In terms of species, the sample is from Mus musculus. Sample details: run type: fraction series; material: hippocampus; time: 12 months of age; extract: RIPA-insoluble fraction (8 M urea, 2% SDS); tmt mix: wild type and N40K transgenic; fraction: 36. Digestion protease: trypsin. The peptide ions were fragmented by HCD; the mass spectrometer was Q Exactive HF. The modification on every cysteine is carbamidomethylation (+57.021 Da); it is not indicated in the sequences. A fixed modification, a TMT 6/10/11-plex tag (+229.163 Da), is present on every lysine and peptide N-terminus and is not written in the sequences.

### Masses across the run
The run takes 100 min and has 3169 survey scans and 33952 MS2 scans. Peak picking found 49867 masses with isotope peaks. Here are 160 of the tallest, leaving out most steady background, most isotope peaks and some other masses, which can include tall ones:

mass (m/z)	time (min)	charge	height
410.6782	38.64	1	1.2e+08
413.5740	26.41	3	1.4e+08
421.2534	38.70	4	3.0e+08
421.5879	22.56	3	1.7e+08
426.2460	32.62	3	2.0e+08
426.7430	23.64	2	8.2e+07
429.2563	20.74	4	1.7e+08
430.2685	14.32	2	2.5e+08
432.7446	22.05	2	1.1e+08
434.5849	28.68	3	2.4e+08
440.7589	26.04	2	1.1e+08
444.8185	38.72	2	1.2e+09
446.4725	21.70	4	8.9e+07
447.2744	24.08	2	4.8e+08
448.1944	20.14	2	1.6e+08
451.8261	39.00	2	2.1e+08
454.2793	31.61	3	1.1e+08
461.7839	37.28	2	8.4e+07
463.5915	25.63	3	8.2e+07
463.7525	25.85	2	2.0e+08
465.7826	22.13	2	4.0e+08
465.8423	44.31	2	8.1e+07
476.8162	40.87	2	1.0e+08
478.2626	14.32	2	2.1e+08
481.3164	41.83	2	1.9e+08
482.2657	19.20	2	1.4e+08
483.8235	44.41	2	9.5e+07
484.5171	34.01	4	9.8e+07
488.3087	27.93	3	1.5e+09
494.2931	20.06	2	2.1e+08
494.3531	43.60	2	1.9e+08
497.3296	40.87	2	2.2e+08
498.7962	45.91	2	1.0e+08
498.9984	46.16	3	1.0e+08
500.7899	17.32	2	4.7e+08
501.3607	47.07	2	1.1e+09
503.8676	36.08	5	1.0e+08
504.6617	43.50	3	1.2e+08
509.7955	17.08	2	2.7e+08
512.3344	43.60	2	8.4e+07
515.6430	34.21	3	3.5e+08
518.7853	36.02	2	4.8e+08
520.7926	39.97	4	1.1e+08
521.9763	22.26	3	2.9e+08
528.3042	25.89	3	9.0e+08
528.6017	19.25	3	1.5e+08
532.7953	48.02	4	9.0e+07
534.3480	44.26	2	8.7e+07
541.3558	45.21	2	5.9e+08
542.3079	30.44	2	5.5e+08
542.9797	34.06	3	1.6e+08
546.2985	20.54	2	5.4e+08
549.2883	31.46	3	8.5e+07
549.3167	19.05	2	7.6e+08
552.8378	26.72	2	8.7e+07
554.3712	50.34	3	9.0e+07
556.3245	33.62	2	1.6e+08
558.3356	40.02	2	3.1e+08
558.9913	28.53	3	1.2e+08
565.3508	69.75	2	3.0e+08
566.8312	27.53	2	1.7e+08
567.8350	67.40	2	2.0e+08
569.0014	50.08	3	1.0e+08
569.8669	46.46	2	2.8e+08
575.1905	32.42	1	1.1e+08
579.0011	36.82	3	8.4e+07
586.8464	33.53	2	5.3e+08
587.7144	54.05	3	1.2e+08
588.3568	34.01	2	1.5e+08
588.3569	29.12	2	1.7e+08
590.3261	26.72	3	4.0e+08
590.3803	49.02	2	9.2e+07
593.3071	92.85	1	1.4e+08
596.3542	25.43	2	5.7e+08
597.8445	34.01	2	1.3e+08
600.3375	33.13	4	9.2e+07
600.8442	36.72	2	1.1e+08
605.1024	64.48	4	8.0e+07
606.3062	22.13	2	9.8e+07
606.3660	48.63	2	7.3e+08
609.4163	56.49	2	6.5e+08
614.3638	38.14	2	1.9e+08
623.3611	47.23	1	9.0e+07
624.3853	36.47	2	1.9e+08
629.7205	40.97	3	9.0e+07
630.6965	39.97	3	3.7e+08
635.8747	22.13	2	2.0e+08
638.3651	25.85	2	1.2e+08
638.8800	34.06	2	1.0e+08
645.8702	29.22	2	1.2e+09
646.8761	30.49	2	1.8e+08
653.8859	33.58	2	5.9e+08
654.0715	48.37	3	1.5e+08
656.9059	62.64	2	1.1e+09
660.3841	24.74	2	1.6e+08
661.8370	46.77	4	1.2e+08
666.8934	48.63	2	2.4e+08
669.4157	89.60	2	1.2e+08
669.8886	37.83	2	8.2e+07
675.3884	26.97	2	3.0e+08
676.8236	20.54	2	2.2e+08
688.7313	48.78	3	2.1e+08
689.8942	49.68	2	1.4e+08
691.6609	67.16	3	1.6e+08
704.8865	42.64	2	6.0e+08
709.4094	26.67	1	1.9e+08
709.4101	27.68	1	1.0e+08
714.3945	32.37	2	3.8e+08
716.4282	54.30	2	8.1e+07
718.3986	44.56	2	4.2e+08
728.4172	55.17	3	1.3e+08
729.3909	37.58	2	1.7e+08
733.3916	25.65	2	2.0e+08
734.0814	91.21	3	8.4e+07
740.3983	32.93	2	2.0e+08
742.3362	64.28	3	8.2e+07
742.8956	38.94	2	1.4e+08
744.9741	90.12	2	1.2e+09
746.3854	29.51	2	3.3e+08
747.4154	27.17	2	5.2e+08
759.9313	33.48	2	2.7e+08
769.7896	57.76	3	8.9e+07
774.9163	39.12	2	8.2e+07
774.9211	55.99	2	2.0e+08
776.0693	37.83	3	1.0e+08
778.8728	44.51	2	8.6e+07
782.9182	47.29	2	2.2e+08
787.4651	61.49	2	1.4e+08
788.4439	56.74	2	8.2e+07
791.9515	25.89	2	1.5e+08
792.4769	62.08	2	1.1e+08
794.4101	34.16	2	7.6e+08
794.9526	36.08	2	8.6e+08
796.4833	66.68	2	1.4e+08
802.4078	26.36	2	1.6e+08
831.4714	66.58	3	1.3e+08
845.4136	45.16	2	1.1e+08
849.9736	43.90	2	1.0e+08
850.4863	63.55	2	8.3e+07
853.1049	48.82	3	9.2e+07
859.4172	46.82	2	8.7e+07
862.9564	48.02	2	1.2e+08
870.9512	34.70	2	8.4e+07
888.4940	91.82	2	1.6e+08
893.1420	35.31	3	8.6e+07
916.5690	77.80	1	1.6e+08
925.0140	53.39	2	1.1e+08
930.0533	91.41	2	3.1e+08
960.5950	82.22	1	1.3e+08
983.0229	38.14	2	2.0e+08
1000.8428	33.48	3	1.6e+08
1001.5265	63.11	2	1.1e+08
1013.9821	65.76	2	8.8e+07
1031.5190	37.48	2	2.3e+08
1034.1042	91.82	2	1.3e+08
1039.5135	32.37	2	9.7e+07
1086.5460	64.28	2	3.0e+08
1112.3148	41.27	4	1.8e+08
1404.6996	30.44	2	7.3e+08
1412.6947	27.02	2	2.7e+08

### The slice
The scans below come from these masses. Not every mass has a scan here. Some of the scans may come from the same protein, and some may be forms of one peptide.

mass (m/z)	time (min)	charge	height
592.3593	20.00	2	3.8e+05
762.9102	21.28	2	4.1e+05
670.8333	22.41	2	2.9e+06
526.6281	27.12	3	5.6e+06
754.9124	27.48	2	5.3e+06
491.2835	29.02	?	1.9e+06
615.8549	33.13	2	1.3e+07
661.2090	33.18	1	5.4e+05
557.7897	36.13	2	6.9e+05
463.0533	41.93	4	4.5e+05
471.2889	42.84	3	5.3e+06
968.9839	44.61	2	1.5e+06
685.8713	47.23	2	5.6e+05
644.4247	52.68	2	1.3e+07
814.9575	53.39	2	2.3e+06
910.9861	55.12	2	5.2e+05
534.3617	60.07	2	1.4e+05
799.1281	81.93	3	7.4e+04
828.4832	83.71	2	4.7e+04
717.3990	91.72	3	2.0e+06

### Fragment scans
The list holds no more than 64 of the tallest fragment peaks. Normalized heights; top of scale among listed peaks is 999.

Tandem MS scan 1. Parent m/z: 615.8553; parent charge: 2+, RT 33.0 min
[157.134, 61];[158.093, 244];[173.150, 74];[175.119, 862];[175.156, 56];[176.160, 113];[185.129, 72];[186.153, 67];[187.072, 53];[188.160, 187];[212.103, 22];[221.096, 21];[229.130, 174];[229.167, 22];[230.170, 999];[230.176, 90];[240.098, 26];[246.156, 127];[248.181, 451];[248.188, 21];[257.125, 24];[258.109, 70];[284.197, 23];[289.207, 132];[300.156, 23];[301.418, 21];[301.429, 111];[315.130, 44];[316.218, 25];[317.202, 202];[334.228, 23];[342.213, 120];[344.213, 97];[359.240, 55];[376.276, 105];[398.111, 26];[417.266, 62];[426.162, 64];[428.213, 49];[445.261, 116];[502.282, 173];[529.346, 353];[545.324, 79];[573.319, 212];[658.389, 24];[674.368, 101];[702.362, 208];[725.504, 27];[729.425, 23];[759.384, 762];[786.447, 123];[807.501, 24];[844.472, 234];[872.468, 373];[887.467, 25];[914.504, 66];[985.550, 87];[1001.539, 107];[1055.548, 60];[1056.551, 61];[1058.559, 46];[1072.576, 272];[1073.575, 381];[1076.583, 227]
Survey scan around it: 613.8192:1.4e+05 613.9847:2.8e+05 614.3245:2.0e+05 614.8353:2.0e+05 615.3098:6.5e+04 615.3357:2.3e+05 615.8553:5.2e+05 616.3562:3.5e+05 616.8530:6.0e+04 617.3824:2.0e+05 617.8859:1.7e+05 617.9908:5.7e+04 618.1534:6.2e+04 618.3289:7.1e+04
Suggested sequence: SQGAEGLLAR 0.99
Protein: Neuronal tyrosine-phosphorylated phosphoinositide-3-kinase adapter 1 (Nyap1, Q6PFX7)
Ions assigned: 175.119 is y(1)+, 246.156 is y(2)+, 359.240 is y(3)+, 529.346 is y(5)+, 658.389 is y(6)+, 729.425 is y(7)+, 786.447 is y(8)+, 914.504 is y(9)+, 317.202 is b(1)+, 445.261 is b(2)+, 502.282 is b(3)+, 573.319 is b(4)+, 702.362 is b(5)+, 759.384 is b(6)+, 872.468 is b(7)+, 985.550 is b(8)+, 158.093 is y(1)-NH3+, 229.130 is y(2)-NH3+, 342.213 is y(3)-NH3+, 289.207 is a(1)+, 417.266 is a(2)+, 545.324 is a(4)+, 674.368 is a(5)+, 844.472 is a(7)+, 157.134 is internal LA-CO, 185.129 is internal LA, 187.072 is internal EG, 240.098 is internal GAE-H2O, 257.125 is internal QGA, 258.109 is internal GAE, 284.197 is internal GLL, 300.156 is internal EGL, 315.130 is internal GAEG, 230.170 is intact tag

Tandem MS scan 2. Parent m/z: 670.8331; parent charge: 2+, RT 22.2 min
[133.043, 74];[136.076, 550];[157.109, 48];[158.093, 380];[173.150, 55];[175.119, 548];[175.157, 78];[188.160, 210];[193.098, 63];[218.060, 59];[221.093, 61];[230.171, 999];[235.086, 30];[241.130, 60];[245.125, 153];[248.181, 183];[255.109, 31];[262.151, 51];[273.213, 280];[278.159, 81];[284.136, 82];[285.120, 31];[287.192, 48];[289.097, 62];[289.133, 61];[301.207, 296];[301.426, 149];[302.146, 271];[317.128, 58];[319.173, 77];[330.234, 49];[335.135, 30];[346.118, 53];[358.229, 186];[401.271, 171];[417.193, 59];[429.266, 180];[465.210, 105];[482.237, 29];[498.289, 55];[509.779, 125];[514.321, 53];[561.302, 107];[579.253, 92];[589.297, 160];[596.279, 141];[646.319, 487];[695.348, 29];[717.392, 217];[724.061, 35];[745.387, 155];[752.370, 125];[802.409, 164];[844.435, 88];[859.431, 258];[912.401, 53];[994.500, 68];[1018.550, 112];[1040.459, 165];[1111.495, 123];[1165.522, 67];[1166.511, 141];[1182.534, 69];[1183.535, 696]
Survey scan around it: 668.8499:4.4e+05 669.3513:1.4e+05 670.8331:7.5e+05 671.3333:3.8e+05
Suggested sequence: AQCIQ(+0.98)SM(+15.99)TR 0.90
Protein: Septin-4 (Septin4, P28661)
Ions assigned: 175.119 is y(1)+, 912.401 is y(7)+, 1040.459 is y(8)+, 301.207 is b(1)+, 429.266 is b(2)+, 589.297 is b(3)+, 157.109 is y(1)-H2O+, 158.093 is y(1)-NH3+, 273.213 is a(1)+, 401.271 is a(2)+, 561.302 is a(3)+, 133.043 is immonium C(cam), 230.171 is intact tag

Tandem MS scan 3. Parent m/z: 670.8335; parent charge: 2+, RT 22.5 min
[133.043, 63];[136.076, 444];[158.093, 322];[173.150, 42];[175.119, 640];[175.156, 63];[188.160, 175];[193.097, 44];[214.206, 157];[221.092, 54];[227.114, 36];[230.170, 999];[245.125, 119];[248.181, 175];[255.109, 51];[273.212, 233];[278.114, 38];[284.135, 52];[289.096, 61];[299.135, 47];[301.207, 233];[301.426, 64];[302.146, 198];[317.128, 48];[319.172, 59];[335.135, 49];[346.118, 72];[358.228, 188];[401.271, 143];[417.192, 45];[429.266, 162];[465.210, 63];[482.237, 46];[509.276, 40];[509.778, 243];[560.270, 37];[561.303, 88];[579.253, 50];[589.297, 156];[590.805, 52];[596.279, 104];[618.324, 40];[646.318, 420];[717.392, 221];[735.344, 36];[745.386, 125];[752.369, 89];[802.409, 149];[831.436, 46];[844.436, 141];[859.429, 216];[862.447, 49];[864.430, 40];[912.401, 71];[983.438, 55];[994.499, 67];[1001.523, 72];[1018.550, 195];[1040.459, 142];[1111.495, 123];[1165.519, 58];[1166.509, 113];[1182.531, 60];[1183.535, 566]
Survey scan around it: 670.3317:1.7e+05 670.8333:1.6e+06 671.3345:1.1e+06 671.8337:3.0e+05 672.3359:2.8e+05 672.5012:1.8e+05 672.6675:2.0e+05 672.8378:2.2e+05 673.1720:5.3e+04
The same precursor as scan 2 and at about the same time. The peaks in common include that scan's b(1)+, b(2)+, b(3)+, y(1)+, y(7)+ and y(8)+.
Suggested sequence: AQCIQ(+0.98)SM(+15.99)TR 0.95
Protein: Septin-4 (Septin4, P28661)
Ions assigned: 175.119 is y(1)+, 752.369 is y(6)+, 912.401 is y(7)+, 1040.459 is y(8)+, 301.207 is b(1)+, 429.266 is b(2)+, 589.297 is b(3)+, 831.436 is b(5)+, 158.093 is y(1)-NH3+, 735.344 is y(6)-NH3+, 273.212 is a(1)+, 401.271 is a(2)+, 561.303 is a(3)+, 133.043 is immonium C(cam), 230.170 is intact tag

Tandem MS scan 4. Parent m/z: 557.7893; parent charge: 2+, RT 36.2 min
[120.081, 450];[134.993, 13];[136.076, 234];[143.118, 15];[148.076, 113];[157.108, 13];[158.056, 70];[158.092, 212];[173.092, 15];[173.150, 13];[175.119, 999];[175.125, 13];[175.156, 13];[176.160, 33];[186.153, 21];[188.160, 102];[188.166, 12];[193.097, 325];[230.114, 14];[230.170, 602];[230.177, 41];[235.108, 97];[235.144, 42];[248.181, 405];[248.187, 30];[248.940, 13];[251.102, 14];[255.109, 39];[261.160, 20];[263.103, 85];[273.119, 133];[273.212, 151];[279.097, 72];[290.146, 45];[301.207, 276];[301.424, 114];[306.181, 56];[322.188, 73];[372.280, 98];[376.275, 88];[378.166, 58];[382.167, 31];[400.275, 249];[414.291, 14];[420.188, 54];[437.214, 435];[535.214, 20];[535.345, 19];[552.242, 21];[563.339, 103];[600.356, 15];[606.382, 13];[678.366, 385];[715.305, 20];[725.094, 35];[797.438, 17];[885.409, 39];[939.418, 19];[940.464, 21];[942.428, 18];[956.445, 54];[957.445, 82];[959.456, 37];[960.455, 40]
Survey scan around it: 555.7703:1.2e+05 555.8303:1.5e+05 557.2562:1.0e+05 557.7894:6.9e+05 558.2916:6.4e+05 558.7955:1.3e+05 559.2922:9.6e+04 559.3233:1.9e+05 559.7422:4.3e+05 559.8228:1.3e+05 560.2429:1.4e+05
Suggested sequence: AVYDFDR 0.99
Protein: Synaptotagmin-1 (Syt1, P46096) (or a close relative)
Ions assigned: 175.119 is y(1)+, 290.146 is y(2)+, 437.214 is y(3)+, 552.242 is y(4)+, 715.305 is y(5)+, 301.207 is b(1)+, 400.275 is b(2)+, 563.339 is b(3)+, 678.366 is b(4)+, 940.464 is b(6)+, 157.108 is y(1)-H2O+, 158.092 is y(1)-NH3+, 273.119 is y(2)-NH3+, 420.188 is y(3)-NH3+, 535.214 is y(4)-NH3+, 273.212 is a(1)+, 372.280 is a(2)+, 535.345 is a(3)+, 235.108 is internal DF-CO, 251.102 is internal YD-CO, 263.103 is internal DF, 279.097 is internal YD, 378.166 is internal VYD, 120.081 is immonium F, 136.076 is immonium Y, 230.170 is intact tag

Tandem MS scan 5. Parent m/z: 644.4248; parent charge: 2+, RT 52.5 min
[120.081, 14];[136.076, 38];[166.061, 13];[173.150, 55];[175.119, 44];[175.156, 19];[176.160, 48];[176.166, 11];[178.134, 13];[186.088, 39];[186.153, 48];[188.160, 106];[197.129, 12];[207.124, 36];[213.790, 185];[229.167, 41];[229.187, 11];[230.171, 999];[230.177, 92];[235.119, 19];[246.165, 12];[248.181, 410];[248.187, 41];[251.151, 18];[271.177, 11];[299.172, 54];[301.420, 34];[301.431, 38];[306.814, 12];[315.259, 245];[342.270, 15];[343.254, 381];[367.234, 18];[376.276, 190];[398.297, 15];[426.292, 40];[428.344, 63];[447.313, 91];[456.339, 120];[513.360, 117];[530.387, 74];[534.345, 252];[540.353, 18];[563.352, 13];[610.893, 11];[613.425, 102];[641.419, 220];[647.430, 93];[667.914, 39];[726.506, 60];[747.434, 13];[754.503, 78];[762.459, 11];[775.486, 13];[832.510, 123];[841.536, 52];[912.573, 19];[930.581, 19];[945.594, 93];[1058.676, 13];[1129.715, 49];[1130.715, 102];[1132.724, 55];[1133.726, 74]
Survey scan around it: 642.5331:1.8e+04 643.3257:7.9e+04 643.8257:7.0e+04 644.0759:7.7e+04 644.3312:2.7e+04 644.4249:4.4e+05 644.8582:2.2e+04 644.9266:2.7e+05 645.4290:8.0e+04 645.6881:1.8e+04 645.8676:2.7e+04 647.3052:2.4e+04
Suggested sequence: LLGQISAK 0.99
Protein: VIP peptides (Vip, P32648)
Ions assigned: 376.276 is y(1)+, 447.313 is y(2)+, 534.345 is y(3)+, 647.430 is y(4)+, 775.486 is y(5)+, 832.510 is y(6)+, 945.594 is y(7)+, 343.254 is b(1)+, 456.339 is b(2)+, 513.360 is b(3)+, 641.419 is b(4)+, 754.503 is b(5)+, 841.536 is b(6)+, 912.573 is b(7)+, 315.259 is a(1)+, 428.344 is a(2)+, 613.425 is a(4)+, 726.506 is a(5)+, 186.088 is internal GQ, 299.172 is internal LGQ, 230.171 is intact tag

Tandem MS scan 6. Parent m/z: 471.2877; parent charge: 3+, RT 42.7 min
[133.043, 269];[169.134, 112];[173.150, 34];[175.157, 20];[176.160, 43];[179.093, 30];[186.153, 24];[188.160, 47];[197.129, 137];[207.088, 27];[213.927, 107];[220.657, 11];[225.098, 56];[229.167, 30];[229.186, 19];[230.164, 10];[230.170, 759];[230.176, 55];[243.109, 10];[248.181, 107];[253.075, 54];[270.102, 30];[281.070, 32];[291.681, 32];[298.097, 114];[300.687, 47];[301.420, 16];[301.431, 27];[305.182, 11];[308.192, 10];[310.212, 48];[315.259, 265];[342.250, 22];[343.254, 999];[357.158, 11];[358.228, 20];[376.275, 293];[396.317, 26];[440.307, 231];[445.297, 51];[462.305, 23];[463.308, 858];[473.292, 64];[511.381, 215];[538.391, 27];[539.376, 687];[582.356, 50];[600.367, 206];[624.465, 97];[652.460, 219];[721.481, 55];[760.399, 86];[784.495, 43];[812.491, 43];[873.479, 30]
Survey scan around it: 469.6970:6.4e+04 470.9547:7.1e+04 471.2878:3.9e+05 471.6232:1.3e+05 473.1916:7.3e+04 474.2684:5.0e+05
Suggested sequence: LPVLCHSK 0.99
Protein: Neuronal tyrosine-phosphorylated phosphoinositide-3-kinase adapter 1 (Nyap1, Q6PFX7)
Ions assigned: 376.275 is y(1)+, 463.308 is y(2)+, 600.367 is y(3)+, 300.687 is y(3)++, 760.399 is y(4)+, 873.479 is y(5)+, 343.254 is b(1)+, 440.307 is b(2)+, 539.376 is b(3)+, 652.460 is b(4)+, 812.491 is b(5)+, 445.297 is y(2)-H2O+, 582.356 is y(3)-H2O+, 291.681 is y(3)-H2O++, 315.259 is a(1)+, 511.381 is a(3)+, 624.465 is a(4)+, 784.495 is a(5)+, 169.134 is internal PV-CO, 197.129 is internal PV, 207.088 is internal HS-H2O, 225.098 is internal HS, 270.102 is internal CH-CO, 298.097 is internal CH, 310.212 is internal PVL, 133.043 is immonium C(cam), 230.170 is intact tag

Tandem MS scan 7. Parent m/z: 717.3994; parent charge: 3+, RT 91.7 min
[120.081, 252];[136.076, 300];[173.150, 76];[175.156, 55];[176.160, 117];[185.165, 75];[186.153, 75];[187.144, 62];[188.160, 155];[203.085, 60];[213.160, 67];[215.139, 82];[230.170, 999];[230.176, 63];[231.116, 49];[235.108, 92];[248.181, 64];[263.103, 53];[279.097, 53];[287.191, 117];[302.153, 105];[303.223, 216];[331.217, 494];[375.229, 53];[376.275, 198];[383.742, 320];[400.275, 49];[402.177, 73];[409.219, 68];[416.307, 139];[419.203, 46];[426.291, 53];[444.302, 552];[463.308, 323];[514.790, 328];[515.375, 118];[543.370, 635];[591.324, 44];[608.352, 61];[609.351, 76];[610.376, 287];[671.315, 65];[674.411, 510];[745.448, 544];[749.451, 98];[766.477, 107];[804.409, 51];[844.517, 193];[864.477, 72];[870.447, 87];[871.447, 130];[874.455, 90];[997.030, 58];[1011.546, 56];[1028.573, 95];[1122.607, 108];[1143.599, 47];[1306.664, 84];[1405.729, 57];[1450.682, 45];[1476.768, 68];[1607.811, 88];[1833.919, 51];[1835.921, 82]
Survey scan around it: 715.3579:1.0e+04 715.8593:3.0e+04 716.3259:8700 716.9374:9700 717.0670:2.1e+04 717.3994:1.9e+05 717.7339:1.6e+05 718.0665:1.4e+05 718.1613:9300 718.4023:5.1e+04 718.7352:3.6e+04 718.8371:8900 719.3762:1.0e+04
Suggested sequence: TLVMAVYDFDRFSK 0.99
Protein: Synaptotagmin-1 (Syt1, P46096)
Ions assigned: 376.275 is y(1)+, 463.308 is y(2)+, 610.376 is y(3)+, 766.477 is y(4)+, 383.742 is y(4)++, 1028.573 is y(6)+, 514.790 is y(6)++, 1143.599 is y(7)+, 1306.664 is y(8)+, 1405.729 is y(9)+, 1476.768 is y(10)+, 1607.811 is y(11)+, 804.409 is y(11)++, 331.217 is b(1)+, 444.302 is b(2)+, 543.370 is b(3)+, 674.411 is b(4)+, 745.448 is b(5)+, 844.517 is b(6)+, 1122.607 is b(8)+, 749.451 is y(4)-NH3+, 375.229 is y(4)-NH3++, 864.477 is y(5)-NH3+, 1011.546 is y(6)-NH3+, 426.291 is b(2)-H2O+, 303.223 is a(1)+, 416.307 is a(2)+, 515.375 is a(3)+, 185.165 is internal LV-CO, 203.085 is internal MA, 213.160 is internal LV, 231.116 is internal VM, 235.108 is internal FS, 263.103 is internal DF, 279.097 is internal YD, 302.153 is internal VMA, 419.203 is internal FDR, 120.081 is immonium F, 136.076 is immonium Y, 230.170 is intact tag

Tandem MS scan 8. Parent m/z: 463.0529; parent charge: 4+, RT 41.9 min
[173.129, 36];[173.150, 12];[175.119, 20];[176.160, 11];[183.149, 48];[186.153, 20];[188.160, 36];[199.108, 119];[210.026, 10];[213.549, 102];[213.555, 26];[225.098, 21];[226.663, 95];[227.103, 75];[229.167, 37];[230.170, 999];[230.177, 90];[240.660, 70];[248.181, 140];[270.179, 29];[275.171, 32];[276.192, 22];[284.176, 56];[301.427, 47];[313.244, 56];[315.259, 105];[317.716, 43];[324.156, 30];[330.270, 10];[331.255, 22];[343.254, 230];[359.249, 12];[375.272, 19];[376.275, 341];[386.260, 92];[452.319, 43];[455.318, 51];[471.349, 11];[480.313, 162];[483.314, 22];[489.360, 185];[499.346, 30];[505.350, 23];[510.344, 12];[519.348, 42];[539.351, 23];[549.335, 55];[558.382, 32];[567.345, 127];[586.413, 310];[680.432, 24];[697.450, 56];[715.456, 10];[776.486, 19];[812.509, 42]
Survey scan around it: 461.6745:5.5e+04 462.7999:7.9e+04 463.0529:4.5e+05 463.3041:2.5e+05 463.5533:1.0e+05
Suggested sequence: LHSLKPEPLK 0.99
Protein: Ribosomal protein S6 kinase delta-1 (Rps6kc1, Q8BLK9)
Ions assigned: 376.275 is y(1)+, 489.360 is y(2)+, 586.413 is y(3)+, 715.456 is y(4)+, 812.509 is y(5)+, 343.254 is b(1)+, 480.313 is b(2)+, 240.660 is b(2)++, 567.345 is b(3)+, 284.176 is b(3)++, 680.432 is b(4)+, 519.348 is b(5)++, 359.249 is y(1)-NH3+, 471.349 is y(2)-H2O+, 697.450 is y(4)-H2O+, 549.335 is b(3)-H2O+, 275.171 is b(3)-H2O++, 510.344 is b(5)-H2O++, 315.259 is a(1)+, 452.319 is a(2)+, 539.351 is a(3)+, 199.108 is internal PE-CO, 225.098 is internal HS, 227.103 is internal PE, 324.156 is internal PEP, 455.318 is internal KP, 558.382 is internal SLK, 230.170 is intact tag

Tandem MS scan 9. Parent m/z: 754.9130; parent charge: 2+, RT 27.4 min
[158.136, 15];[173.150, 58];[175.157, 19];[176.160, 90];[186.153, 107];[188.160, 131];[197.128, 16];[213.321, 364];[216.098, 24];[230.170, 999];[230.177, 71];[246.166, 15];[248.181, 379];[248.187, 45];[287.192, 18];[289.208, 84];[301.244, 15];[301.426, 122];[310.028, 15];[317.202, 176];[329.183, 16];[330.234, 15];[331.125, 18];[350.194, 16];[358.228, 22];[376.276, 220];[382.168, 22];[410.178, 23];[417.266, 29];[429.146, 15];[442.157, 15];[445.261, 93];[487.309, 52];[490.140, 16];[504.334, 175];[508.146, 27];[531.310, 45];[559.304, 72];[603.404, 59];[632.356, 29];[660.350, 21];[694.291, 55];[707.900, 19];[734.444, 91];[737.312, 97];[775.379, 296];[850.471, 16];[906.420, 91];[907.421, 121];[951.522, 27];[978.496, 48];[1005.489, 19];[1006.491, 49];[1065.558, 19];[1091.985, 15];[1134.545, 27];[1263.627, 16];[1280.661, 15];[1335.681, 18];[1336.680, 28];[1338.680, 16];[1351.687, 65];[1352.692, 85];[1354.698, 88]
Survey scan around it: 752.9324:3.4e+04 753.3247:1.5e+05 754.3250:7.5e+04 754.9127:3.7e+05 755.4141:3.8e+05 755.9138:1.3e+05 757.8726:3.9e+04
Suggested sequence: SQNTDMVQK 0.99
Protein: Clathrin interactor 1 (Clint1, Q99KN9)
Ions assigned: 376.276 is y(1)+, 504.334 is y(2)+, 603.404 is y(3)+, 734.444 is y(4)+, 317.202 is b(1)+, 445.261 is b(2)+, 559.304 is b(3)+, 660.350 is b(4)+, 775.379 is b(5)+, 906.420 is b(6)+, 1005.489 is b(7)+, 487.309 is y(2)-NH3+, 289.208 is a(1)+, 417.266 is a(2)+, 531.310 is a(3)+, 632.356 is a(4)+, 331.125 is internal NTD, 230.170 is intact tag

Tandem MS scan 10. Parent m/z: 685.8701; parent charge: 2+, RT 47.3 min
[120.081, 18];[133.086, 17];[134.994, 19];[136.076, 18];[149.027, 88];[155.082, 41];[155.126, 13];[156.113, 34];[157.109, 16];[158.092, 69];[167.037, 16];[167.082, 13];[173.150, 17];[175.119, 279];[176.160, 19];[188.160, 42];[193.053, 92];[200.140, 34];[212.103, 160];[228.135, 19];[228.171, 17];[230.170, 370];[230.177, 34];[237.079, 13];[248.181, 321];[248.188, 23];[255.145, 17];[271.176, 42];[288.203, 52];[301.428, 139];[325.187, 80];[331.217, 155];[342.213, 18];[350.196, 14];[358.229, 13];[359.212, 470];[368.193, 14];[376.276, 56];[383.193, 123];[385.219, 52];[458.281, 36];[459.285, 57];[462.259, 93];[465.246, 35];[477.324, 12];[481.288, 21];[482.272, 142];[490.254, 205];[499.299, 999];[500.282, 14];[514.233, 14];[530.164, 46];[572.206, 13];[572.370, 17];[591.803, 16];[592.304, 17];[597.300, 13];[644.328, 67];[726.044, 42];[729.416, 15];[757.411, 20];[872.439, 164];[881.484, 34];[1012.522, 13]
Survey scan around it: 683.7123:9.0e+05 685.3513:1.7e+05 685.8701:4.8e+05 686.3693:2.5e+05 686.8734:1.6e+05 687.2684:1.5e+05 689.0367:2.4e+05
Suggested sequence: EMPGLDPNLR 0.99
Protein: S1 RNA-binding domain-containing protein 1 (Srbd1, Q497V5)
Ions assigned: 175.119 is y(1)+, 288.203 is y(2)+, 499.299 is y(4)+, 881.484 is y(8)+, 1012.522 is y(9)+, 359.212 is b(1)+, 490.254 is b(2)+, 644.328 is b(4)+, 757.411 is b(5)+, 872.439 is b(6)+, 157.109 is y(1)-H2O+, 158.092 is y(1)-NH3+, 271.176 is y(2)-NH3+, 385.219 is y(3)-NH3+, 481.288 is y(4)-H2O+, 482.272 is y(4)-NH3+, 597.300 is y(5)-NH3+, 331.217 is a(1)+, 462.259 is a(2)+, 729.416 is a(5)+, 155.082 is internal PG, 200.140 is internal NL-CO, 212.103 is internal PN, 228.135 is internal NL, 325.187 is internal PNL, 383.193 is internal PGLD, 230.170 is intact tag

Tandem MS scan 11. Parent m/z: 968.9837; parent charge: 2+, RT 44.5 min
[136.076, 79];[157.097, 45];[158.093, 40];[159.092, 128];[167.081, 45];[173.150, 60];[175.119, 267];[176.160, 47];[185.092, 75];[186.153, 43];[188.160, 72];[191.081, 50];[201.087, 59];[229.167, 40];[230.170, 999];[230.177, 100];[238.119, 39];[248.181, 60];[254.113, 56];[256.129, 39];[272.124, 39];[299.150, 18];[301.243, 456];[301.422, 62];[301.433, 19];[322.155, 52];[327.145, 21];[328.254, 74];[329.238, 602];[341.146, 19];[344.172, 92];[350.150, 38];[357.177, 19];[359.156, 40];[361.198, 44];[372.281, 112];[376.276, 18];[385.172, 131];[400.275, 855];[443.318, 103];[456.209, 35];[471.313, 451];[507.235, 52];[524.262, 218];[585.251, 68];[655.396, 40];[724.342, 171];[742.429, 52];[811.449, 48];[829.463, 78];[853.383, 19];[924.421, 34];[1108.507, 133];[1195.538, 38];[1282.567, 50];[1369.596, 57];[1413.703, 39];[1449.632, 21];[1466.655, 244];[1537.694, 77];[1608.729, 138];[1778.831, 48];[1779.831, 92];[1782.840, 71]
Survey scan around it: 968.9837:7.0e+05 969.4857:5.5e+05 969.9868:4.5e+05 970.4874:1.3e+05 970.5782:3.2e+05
Suggested sequence: VAAPSSSPSAEAEYWR 0.99
Protein: Brefeldin A-inhibited guanine nucleotide-exchange protein 3 (Arfgef3, Q3UGY8)
Ions assigned: 175.119 is y(1)+, 361.198 is y(2)+, 524.262 is y(3)+, 724.342 is y(5)+, 853.383 is y(6)+, 924.421 is y(7)+, 1108.507 is y(9)+, 1195.538 is y(10)+, 1282.567 is y(11)+, 1369.596 is y(12)+, 1466.655 is y(13)+, 1537.694 is y(14)+, 1608.729 is y(15)+, 329.238 is b(1)+, 400.275 is b(2)+, 471.313 is b(3)+, 655.396 is b(5)+, 742.429 is b(6)+, 829.463 is b(7)+, 1413.703 is b(13)+, 158.093 is y(1)-NH3+, 344.172 is y(2)-NH3+, 507.235 is y(3)-NH3+, 1449.632 is y(13)-NH3+, 811.449 is b(7)-H2O+, 301.243 is a(1)+, 372.281 is a(2)+, 443.318 is a(3)+, 157.097 is internal PS-CO, 167.081 is internal PS-H2O, 185.092 is internal PS, 201.087 is internal AE, 238.119 is internal APS-H2O, 254.113 is internal PSS-H2O, 256.129 is internal APS, 272.124 is internal PSS, 322.155 is internal YW-CO, 350.150 is internal YW, 359.156 is internal PSSS, 385.172 is internal PSAE, 456.209 is internal PSSSP, 585.251 is internal PSAEAE, 136.076 is immonium Y, 159.092 is immonium W, 230.170 is intact tag

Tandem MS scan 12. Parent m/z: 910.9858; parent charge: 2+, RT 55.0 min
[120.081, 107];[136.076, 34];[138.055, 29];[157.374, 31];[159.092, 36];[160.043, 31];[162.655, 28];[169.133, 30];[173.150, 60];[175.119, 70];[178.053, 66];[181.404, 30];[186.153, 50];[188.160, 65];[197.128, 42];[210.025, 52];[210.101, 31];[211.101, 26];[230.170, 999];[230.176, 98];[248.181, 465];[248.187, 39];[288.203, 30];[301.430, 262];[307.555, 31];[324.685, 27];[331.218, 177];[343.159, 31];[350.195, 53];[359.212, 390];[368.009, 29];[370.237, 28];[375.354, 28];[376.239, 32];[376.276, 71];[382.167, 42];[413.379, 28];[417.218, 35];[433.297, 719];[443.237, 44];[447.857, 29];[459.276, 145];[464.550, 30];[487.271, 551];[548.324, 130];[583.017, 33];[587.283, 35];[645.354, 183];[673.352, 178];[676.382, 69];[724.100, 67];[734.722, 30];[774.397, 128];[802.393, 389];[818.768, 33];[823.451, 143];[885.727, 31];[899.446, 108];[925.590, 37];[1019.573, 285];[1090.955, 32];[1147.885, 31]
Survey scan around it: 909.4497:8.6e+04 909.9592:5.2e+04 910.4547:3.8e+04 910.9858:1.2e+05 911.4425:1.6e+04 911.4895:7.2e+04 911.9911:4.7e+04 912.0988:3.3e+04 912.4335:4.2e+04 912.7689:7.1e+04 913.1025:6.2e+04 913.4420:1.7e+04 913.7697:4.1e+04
Suggested sequence: EQWEPVFQDGK 0.99
Protein: Protein FRG1 (Frg1, P97376)
Ions assigned: 376.276 is y(1)+, 433.297 is y(2)+, 548.324 is y(3)+, 676.382 is y(4)+, 823.451 is y(5)+, 1019.573 is y(7)+, 359.212 is b(1)+, 487.271 is b(2)+, 673.352 is b(3)+, 802.393 is b(4)+, 899.446 is b(5)+, 331.218 is a(1)+, 459.276 is a(2)+, 645.354 is a(3)+, 774.397 is a(4)+, 169.133 is internal PV-CO, 197.128 is internal PV, 587.283 is internal PVFQD, 120.081 is immonium F, 159.092 is immonium W, 230.170 is intact tag

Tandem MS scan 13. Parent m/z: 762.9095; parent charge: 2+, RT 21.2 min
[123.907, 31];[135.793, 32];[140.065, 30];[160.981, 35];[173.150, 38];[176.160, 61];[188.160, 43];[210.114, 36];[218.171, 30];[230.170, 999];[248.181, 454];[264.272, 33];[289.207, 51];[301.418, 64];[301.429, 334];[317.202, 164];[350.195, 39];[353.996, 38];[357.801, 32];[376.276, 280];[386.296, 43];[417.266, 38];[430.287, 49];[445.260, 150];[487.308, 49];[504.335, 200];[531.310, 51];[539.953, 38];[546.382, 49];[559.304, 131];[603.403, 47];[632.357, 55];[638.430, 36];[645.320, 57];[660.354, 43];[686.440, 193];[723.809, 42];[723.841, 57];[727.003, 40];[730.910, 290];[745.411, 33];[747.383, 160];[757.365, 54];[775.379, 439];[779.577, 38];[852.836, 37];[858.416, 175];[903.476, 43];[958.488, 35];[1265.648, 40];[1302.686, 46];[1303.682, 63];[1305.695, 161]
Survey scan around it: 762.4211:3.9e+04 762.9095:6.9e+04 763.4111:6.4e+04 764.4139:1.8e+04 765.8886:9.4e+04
Compared with scan 9, the neutral mass is about 15.99 Da heavier. Recurring here: that scan's b(1)+, b(2)+, b(3)+, b(4)+, b(5)+, y(1)+, y(2)+ and y(3)+.
Suggested sequence: SQNTDM(+15.99)VQK 0.99
Protein: Clathrin interactor 1 (Clint1, Q99KN9)
Ions assigned: 376.276 is y(1)+, 504.335 is y(2)+, 603.403 is y(3)+, 317.202 is b(1)+, 445.260 is b(2)+, 559.304 is b(3)+, 660.354 is b(4)+, 775.379 is b(5)+, 487.308 is y(2)-NH3+, 686.440 is y(4)-CH4SO+, 757.365 is b(5)-H2O+, 858.416 is b(6)-CH4SO+, 289.207 is a(1)+, 417.266 is a(2)+, 531.310 is a(3)+, 632.357 is a(4)+, 747.383 is a(5)+, 730.910 is p-CH4SO++, 230.170 is intact tag

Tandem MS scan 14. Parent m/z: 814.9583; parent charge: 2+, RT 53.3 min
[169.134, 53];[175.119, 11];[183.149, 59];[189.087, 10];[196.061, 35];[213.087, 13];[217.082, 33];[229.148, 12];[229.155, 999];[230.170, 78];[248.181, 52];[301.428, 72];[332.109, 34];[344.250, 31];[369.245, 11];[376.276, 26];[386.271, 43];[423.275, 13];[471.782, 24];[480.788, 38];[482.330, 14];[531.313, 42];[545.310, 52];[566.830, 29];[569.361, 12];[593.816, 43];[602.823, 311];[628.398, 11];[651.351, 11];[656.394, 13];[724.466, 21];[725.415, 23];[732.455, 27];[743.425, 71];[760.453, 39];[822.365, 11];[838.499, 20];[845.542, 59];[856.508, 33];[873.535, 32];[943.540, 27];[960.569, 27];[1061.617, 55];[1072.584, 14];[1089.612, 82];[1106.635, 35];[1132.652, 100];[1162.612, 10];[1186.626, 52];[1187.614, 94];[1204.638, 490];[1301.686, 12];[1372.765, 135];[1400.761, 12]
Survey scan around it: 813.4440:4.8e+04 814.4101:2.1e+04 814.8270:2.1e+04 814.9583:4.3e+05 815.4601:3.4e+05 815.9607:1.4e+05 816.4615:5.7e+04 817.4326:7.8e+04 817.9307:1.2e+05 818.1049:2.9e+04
Suggested sequence: RISSSISEDPVPI 0.99
Protein: VIP peptides (Vip, P32648)
Ions assigned: 229.155 is y(2)+, 386.271 is b(1)+, 760.453 is b(5)+, 873.535 is b(6)+, 960.569 is b(7)+, 480.788 is b(7)++, 1089.612 is b(8)+, 545.310 is b(8)++, 1204.638 is b(9)+, 602.823 is b(9)++, 1301.686 is b(10)+, 651.351 is b(10)++, 1400.761 is b(11)+, 482.330 is b(2)-NH3+, 569.361 is b(3)-NH3+, 656.394 is b(4)-NH3+, 743.425 is b(5)-NH3+, 856.508 is b(6)-NH3+, 943.540 is b(7)-NH3+, 471.782 is b(7)-H2O++, 1072.584 is b(8)-NH3+, 1186.626 is b(9)-H2O+, 1187.614 is b(9)-NH3+, 593.816 is b(9)-H2O++, 732.455 is a(5)+, 845.542 is a(6)+, 1061.617 is a(8)+, 1372.765 is a(11)+, 189.087 is internal SE-CO, 213.087 is internal DP, 217.082 is internal SE, 332.109 is internal SED, 230.170 is intact tag

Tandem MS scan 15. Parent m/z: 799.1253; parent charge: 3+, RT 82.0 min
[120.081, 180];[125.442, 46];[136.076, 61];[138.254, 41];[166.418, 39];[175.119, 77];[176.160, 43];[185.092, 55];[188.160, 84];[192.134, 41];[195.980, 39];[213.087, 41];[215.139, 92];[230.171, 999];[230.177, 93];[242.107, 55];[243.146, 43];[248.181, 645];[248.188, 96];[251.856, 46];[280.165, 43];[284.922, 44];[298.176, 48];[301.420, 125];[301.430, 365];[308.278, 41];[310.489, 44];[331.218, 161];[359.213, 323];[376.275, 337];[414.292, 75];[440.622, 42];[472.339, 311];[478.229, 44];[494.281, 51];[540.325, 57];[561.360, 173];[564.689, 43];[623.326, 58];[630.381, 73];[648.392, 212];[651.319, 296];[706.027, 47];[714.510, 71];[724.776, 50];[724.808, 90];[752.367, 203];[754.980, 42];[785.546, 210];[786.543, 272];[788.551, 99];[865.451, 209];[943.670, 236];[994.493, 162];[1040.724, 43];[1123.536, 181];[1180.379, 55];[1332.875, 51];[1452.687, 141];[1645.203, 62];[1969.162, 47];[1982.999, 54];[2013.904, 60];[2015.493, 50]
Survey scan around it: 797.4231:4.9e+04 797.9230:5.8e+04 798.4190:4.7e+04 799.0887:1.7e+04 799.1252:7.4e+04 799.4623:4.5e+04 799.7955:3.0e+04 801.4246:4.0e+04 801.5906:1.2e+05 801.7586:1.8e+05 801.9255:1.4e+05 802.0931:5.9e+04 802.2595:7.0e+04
Suggested sequence: EYETLEEITDPLKK 0.99
Protein: Caspase recruitment domain family, member 6 (Card6, E9PWH2)
Ions assigned: 376.275 is y(1)+, 943.670 is y(4)+, 472.339 is y(4)++, 359.213 is b(1)+, 651.319 is b(3)+, 752.367 is b(4)+, 865.451 is b(5)+, 994.493 is b(6)+, 1123.536 is b(7)+, 1452.687 is b(10)+, 331.218 is a(1)+, 494.281 is a(2)+, 623.326 is a(3)+, 136.076 is immonium Y, 230.171 is intact tag

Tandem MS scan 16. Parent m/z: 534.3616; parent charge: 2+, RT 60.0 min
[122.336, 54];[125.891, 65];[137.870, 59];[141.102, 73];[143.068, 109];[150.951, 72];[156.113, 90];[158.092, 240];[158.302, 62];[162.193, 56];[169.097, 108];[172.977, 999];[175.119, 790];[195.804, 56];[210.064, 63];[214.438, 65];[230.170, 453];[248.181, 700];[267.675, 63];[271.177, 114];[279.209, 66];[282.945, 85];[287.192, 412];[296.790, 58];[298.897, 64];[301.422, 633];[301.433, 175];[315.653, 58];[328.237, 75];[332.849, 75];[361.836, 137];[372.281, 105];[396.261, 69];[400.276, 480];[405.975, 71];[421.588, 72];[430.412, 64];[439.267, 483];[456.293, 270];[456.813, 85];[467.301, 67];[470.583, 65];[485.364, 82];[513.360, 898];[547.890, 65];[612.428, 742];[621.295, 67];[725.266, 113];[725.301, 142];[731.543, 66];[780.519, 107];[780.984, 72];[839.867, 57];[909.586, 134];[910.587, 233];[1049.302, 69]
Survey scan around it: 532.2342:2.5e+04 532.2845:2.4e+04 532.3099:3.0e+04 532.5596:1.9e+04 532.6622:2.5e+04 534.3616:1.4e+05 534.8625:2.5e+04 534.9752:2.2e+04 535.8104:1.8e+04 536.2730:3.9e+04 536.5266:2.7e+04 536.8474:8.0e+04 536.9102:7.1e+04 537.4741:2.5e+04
Suggested sequence: GLLVPALR 0.99
Protein: Son of sevenless homolog 2 (Sos2, Q02384)
Ions assigned: 175.119 is y(1)+, 456.293 is y(4)+, 287.192 is b(1)+, 400.276 is b(2)+, 513.360 is b(3)+, 612.428 is b(4)+, 780.519 is b(6)+, 158.092 is y(1)-NH3+, 271.177 is y(2)-NH3+, 439.267 is y(4)-NH3+, 372.281 is a(2)+, 485.364 is a(3)+, 141.102 is internal PA-CO, 169.097 is internal PA, 230.170 is intact tag

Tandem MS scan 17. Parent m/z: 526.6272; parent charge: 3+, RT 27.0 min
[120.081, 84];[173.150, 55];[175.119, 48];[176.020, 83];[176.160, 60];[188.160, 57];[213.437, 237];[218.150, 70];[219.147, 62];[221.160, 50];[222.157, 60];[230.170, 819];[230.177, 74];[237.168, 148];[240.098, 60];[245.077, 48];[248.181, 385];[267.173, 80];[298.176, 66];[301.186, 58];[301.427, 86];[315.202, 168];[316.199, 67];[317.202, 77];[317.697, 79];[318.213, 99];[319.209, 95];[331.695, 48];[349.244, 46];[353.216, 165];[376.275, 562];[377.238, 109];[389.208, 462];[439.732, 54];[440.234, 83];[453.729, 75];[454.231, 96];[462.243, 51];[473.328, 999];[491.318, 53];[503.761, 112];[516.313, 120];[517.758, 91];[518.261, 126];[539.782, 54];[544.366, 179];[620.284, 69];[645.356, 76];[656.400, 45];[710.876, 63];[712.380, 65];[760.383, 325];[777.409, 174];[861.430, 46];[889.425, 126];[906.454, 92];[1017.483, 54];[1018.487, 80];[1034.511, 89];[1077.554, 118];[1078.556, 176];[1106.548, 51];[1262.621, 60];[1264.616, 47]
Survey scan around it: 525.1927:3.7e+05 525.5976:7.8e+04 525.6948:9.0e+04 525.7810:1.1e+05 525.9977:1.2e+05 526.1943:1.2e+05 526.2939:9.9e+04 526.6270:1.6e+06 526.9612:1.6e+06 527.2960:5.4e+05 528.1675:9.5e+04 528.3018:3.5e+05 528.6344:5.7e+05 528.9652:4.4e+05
Suggested sequence: FREDEQAPK 0.99
Protein: Protein CASC3 (Casc3, Q8K3W3)
Ions assigned: 376.275 is y(1)+, 473.328 is y(2)+, 237.168 is y(2)++, 544.366 is y(3)+, 377.238 is b(1)+, 267.173 is b(2)++, 331.695 is b(3)++, 777.409 is b(4)+, 389.208 is b(4)++, 906.454 is b(5)+, 453.729 is b(5)++, 1034.511 is b(6)+, 517.758 is b(6)++, 516.313 is b(2)-NH3+, 645.356 is b(3)-NH3+, 760.383 is b(4)-NH3+, 889.425 is b(5)-NH3+, 1017.483 is b(6)-NH3+, 349.244 is a(1)+, 245.077 is internal ED, 120.081 is immonium F, 230.170 is intact tag

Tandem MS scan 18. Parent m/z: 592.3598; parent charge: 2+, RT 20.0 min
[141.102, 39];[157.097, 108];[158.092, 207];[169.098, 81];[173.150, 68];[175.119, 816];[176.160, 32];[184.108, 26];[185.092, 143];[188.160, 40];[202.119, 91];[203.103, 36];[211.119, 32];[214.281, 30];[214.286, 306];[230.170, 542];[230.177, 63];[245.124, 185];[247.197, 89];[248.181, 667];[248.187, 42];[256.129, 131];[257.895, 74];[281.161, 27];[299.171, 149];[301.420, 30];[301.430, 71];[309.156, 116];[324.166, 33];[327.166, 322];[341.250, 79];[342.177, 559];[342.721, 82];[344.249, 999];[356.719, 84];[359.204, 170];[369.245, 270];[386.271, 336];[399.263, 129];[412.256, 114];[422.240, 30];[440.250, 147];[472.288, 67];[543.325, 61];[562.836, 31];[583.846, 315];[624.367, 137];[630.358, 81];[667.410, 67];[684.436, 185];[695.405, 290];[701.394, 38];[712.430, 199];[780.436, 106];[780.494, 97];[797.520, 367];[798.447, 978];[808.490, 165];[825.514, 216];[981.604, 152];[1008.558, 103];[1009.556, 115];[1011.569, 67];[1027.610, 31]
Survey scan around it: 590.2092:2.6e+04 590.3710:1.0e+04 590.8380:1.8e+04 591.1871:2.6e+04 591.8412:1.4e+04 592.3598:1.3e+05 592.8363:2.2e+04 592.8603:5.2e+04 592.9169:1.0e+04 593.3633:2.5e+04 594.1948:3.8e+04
Suggested sequence: RPASALPSR 0.99
Protein: Neuronal tyrosine-phosphorylated phosphoinositide-3-kinase adapter 1 (Nyap1, Q6PFX7)
Ions assigned: 175.119 is y(1)+, 359.204 is y(3)+, 472.288 is y(4)+, 543.325 is y(5)+, 630.358 is y(6)+, 701.394 is y(7)+, 798.447 is y(8)+, 386.271 is b(1)+, 712.430 is b(5)+, 356.719 is b(5)++, 825.514 is b(6)+, 158.092 is y(1)-NH3+, 245.124 is y(2)-NH3+, 342.177 is y(3)-NH3+, 780.436 is y(8)-H2O+, 624.367 is b(4)-NH3+, 695.405 is b(5)-NH3+, 808.490 is b(6)-NH3+, 684.436 is a(5)+, 797.520 is a(6)+, 583.846 is p-NH3++, 141.102 is internal PA-CO, 157.097 is internal PS-CO, 169.098 is internal PA, 185.092 is internal PS, 256.129 is internal PAS, 327.166 is internal PASA, 440.250 is internal PASAL, 230.170 is intact tag

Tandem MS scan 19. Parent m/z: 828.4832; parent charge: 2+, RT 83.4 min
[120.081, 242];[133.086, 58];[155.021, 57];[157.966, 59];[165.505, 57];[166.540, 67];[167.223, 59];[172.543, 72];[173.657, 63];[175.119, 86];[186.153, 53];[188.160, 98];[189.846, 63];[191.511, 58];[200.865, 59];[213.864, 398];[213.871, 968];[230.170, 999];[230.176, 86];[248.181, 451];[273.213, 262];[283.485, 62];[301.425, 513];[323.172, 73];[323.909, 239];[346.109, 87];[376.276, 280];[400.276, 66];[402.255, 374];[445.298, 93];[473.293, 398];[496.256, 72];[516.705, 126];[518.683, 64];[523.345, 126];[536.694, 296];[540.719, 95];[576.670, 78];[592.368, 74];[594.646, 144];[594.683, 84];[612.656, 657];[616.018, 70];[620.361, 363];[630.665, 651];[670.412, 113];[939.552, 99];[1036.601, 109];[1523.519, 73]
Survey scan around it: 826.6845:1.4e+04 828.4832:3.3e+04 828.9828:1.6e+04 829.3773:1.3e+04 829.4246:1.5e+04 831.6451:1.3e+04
Suggested sequence: ATAFPPATFFK 0.99
Protein: G patch domain-containing protein 2-like (Gpatch2l, Q6PE65)
Ions assigned: 376.276 is y(1)+, 523.345 is y(2)+, 670.412 is y(3)+, 939.552 is y(6)+, 1036.601 is y(7)+, 402.255 is b(2)+, 473.293 is b(3)+, 620.361 is b(4)+, 273.213 is a(1)+, 445.298 is a(3)+, 592.368 is a(4)+, 120.081 is immonium F, 230.170 is intact tag

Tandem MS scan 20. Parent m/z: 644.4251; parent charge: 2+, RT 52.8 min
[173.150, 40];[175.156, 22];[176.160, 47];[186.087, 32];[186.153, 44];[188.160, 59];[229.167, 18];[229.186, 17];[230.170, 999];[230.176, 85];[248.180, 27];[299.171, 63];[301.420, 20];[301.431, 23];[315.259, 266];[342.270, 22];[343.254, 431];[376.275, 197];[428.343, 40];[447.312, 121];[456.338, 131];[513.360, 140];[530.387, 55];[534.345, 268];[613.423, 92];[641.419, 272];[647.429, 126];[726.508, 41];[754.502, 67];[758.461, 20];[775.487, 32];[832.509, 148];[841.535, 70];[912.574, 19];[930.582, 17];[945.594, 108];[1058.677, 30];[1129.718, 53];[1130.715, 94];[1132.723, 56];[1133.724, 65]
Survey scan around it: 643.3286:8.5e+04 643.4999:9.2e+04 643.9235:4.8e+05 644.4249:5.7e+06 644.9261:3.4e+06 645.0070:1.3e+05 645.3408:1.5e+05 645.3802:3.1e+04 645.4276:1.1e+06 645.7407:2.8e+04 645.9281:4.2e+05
The same precursor as scan 5 and at about the same time. Recurring here: that scan's b(7)+, y(1)+, y(2)+, y(3)+, y(4)+, y(5)+, y(6)+ and y(7)+.
Suggested sequence: LLGQISAK 0.99
Protein: VIP peptides (Vip, P32648)
Ions assigned: 376.275 is y(1)+, 447.312 is y(2)+, 534.345 is y(3)+, 647.429 is y(4)+, 775.487 is y(5)+, 832.509 is y(6)+, 945.594 is y(7)+, 343.254 is b(1)+, 456.338 is b(2)+, 513.360 is b(3)+, 641.419 is b(4)+, 754.502 is b(5)+, 841.535 is b(6)+, 912.574 is b(7)+, 758.461 is y(5)-NH3+, 315.259 is a(1)+, 428.343 is a(2)+, 613.423 is a(4)+, 726.508 is a(5)+, 186.087 is internal GQ, 299.171 is internal LGQ, 230.170 is intact tag

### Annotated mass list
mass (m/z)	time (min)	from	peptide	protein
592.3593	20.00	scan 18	RPASALPSR	Nyap1
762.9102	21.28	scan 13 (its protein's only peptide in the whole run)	SQNTDM(+15.99)VQK	Clint1 (rests on one peptide)
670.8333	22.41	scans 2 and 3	AQCIQ(+0.98)SM(+15.99)TR	Septin4
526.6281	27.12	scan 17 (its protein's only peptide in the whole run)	FREDEQAPK	Casc3 (rests on one peptide)
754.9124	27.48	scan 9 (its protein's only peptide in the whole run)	SQNTDMVQK	Clint1 (rests on one peptide)
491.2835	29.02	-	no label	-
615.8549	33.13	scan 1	SQGAEGLLAR	Nyap1
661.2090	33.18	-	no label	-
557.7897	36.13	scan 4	AVYDFDR	Syt1 (or a close relative)
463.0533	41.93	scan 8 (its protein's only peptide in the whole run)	LHSLKPEPLK	Rps6kc1 (rests on one peptide)
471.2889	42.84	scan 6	LPVLCHSK	Nyap1
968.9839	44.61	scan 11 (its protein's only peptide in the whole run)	VAAPSSSPSAEAEYWR	Arfgef3 (rests on one peptide)
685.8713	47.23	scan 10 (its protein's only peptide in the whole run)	EMPGLDPNLR	Srbd1 (rests on one peptide)
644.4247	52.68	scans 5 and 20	LLGQISAK	Vip
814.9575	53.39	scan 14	RISSSISEDPVPI	Vip
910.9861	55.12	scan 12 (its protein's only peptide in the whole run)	EQWEPVFQDGK	Frg1 (rests on one peptide)
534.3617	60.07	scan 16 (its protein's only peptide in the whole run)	GLLVPALR	Sos2 (rests on one peptide)
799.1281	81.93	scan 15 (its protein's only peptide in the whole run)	EYETLEEITDPLKK	Card6 (rests on one peptide)
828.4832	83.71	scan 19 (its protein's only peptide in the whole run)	ATAFPPATFFK	Gpatch2l (rests on one peptide)
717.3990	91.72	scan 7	TLVMAVYDFDRFSK	Syt1

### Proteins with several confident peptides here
- Scans 1, 6 and 18: 3 peptides of Neuronal tyrosine-phosphorylated phosphoinositide-3-kinase adapter 1 (Nyap1, Q6PFX7). These scans cover residues 300-308, 355-362 and 678-687 of its 833 residues.
- Scans 4 and 7: 2 peptides of Synaptotagmin-1 (Syt1, P46096). These scans cover residues 223-236 of its 421 residues. 1 of the peptides could also come from a close relative.
- Scans 5, 14 and 20: 2 peptides of VIP peptides (Vip, P32648). These scans cover residues 93-100 and 110-122 of its 170 residues.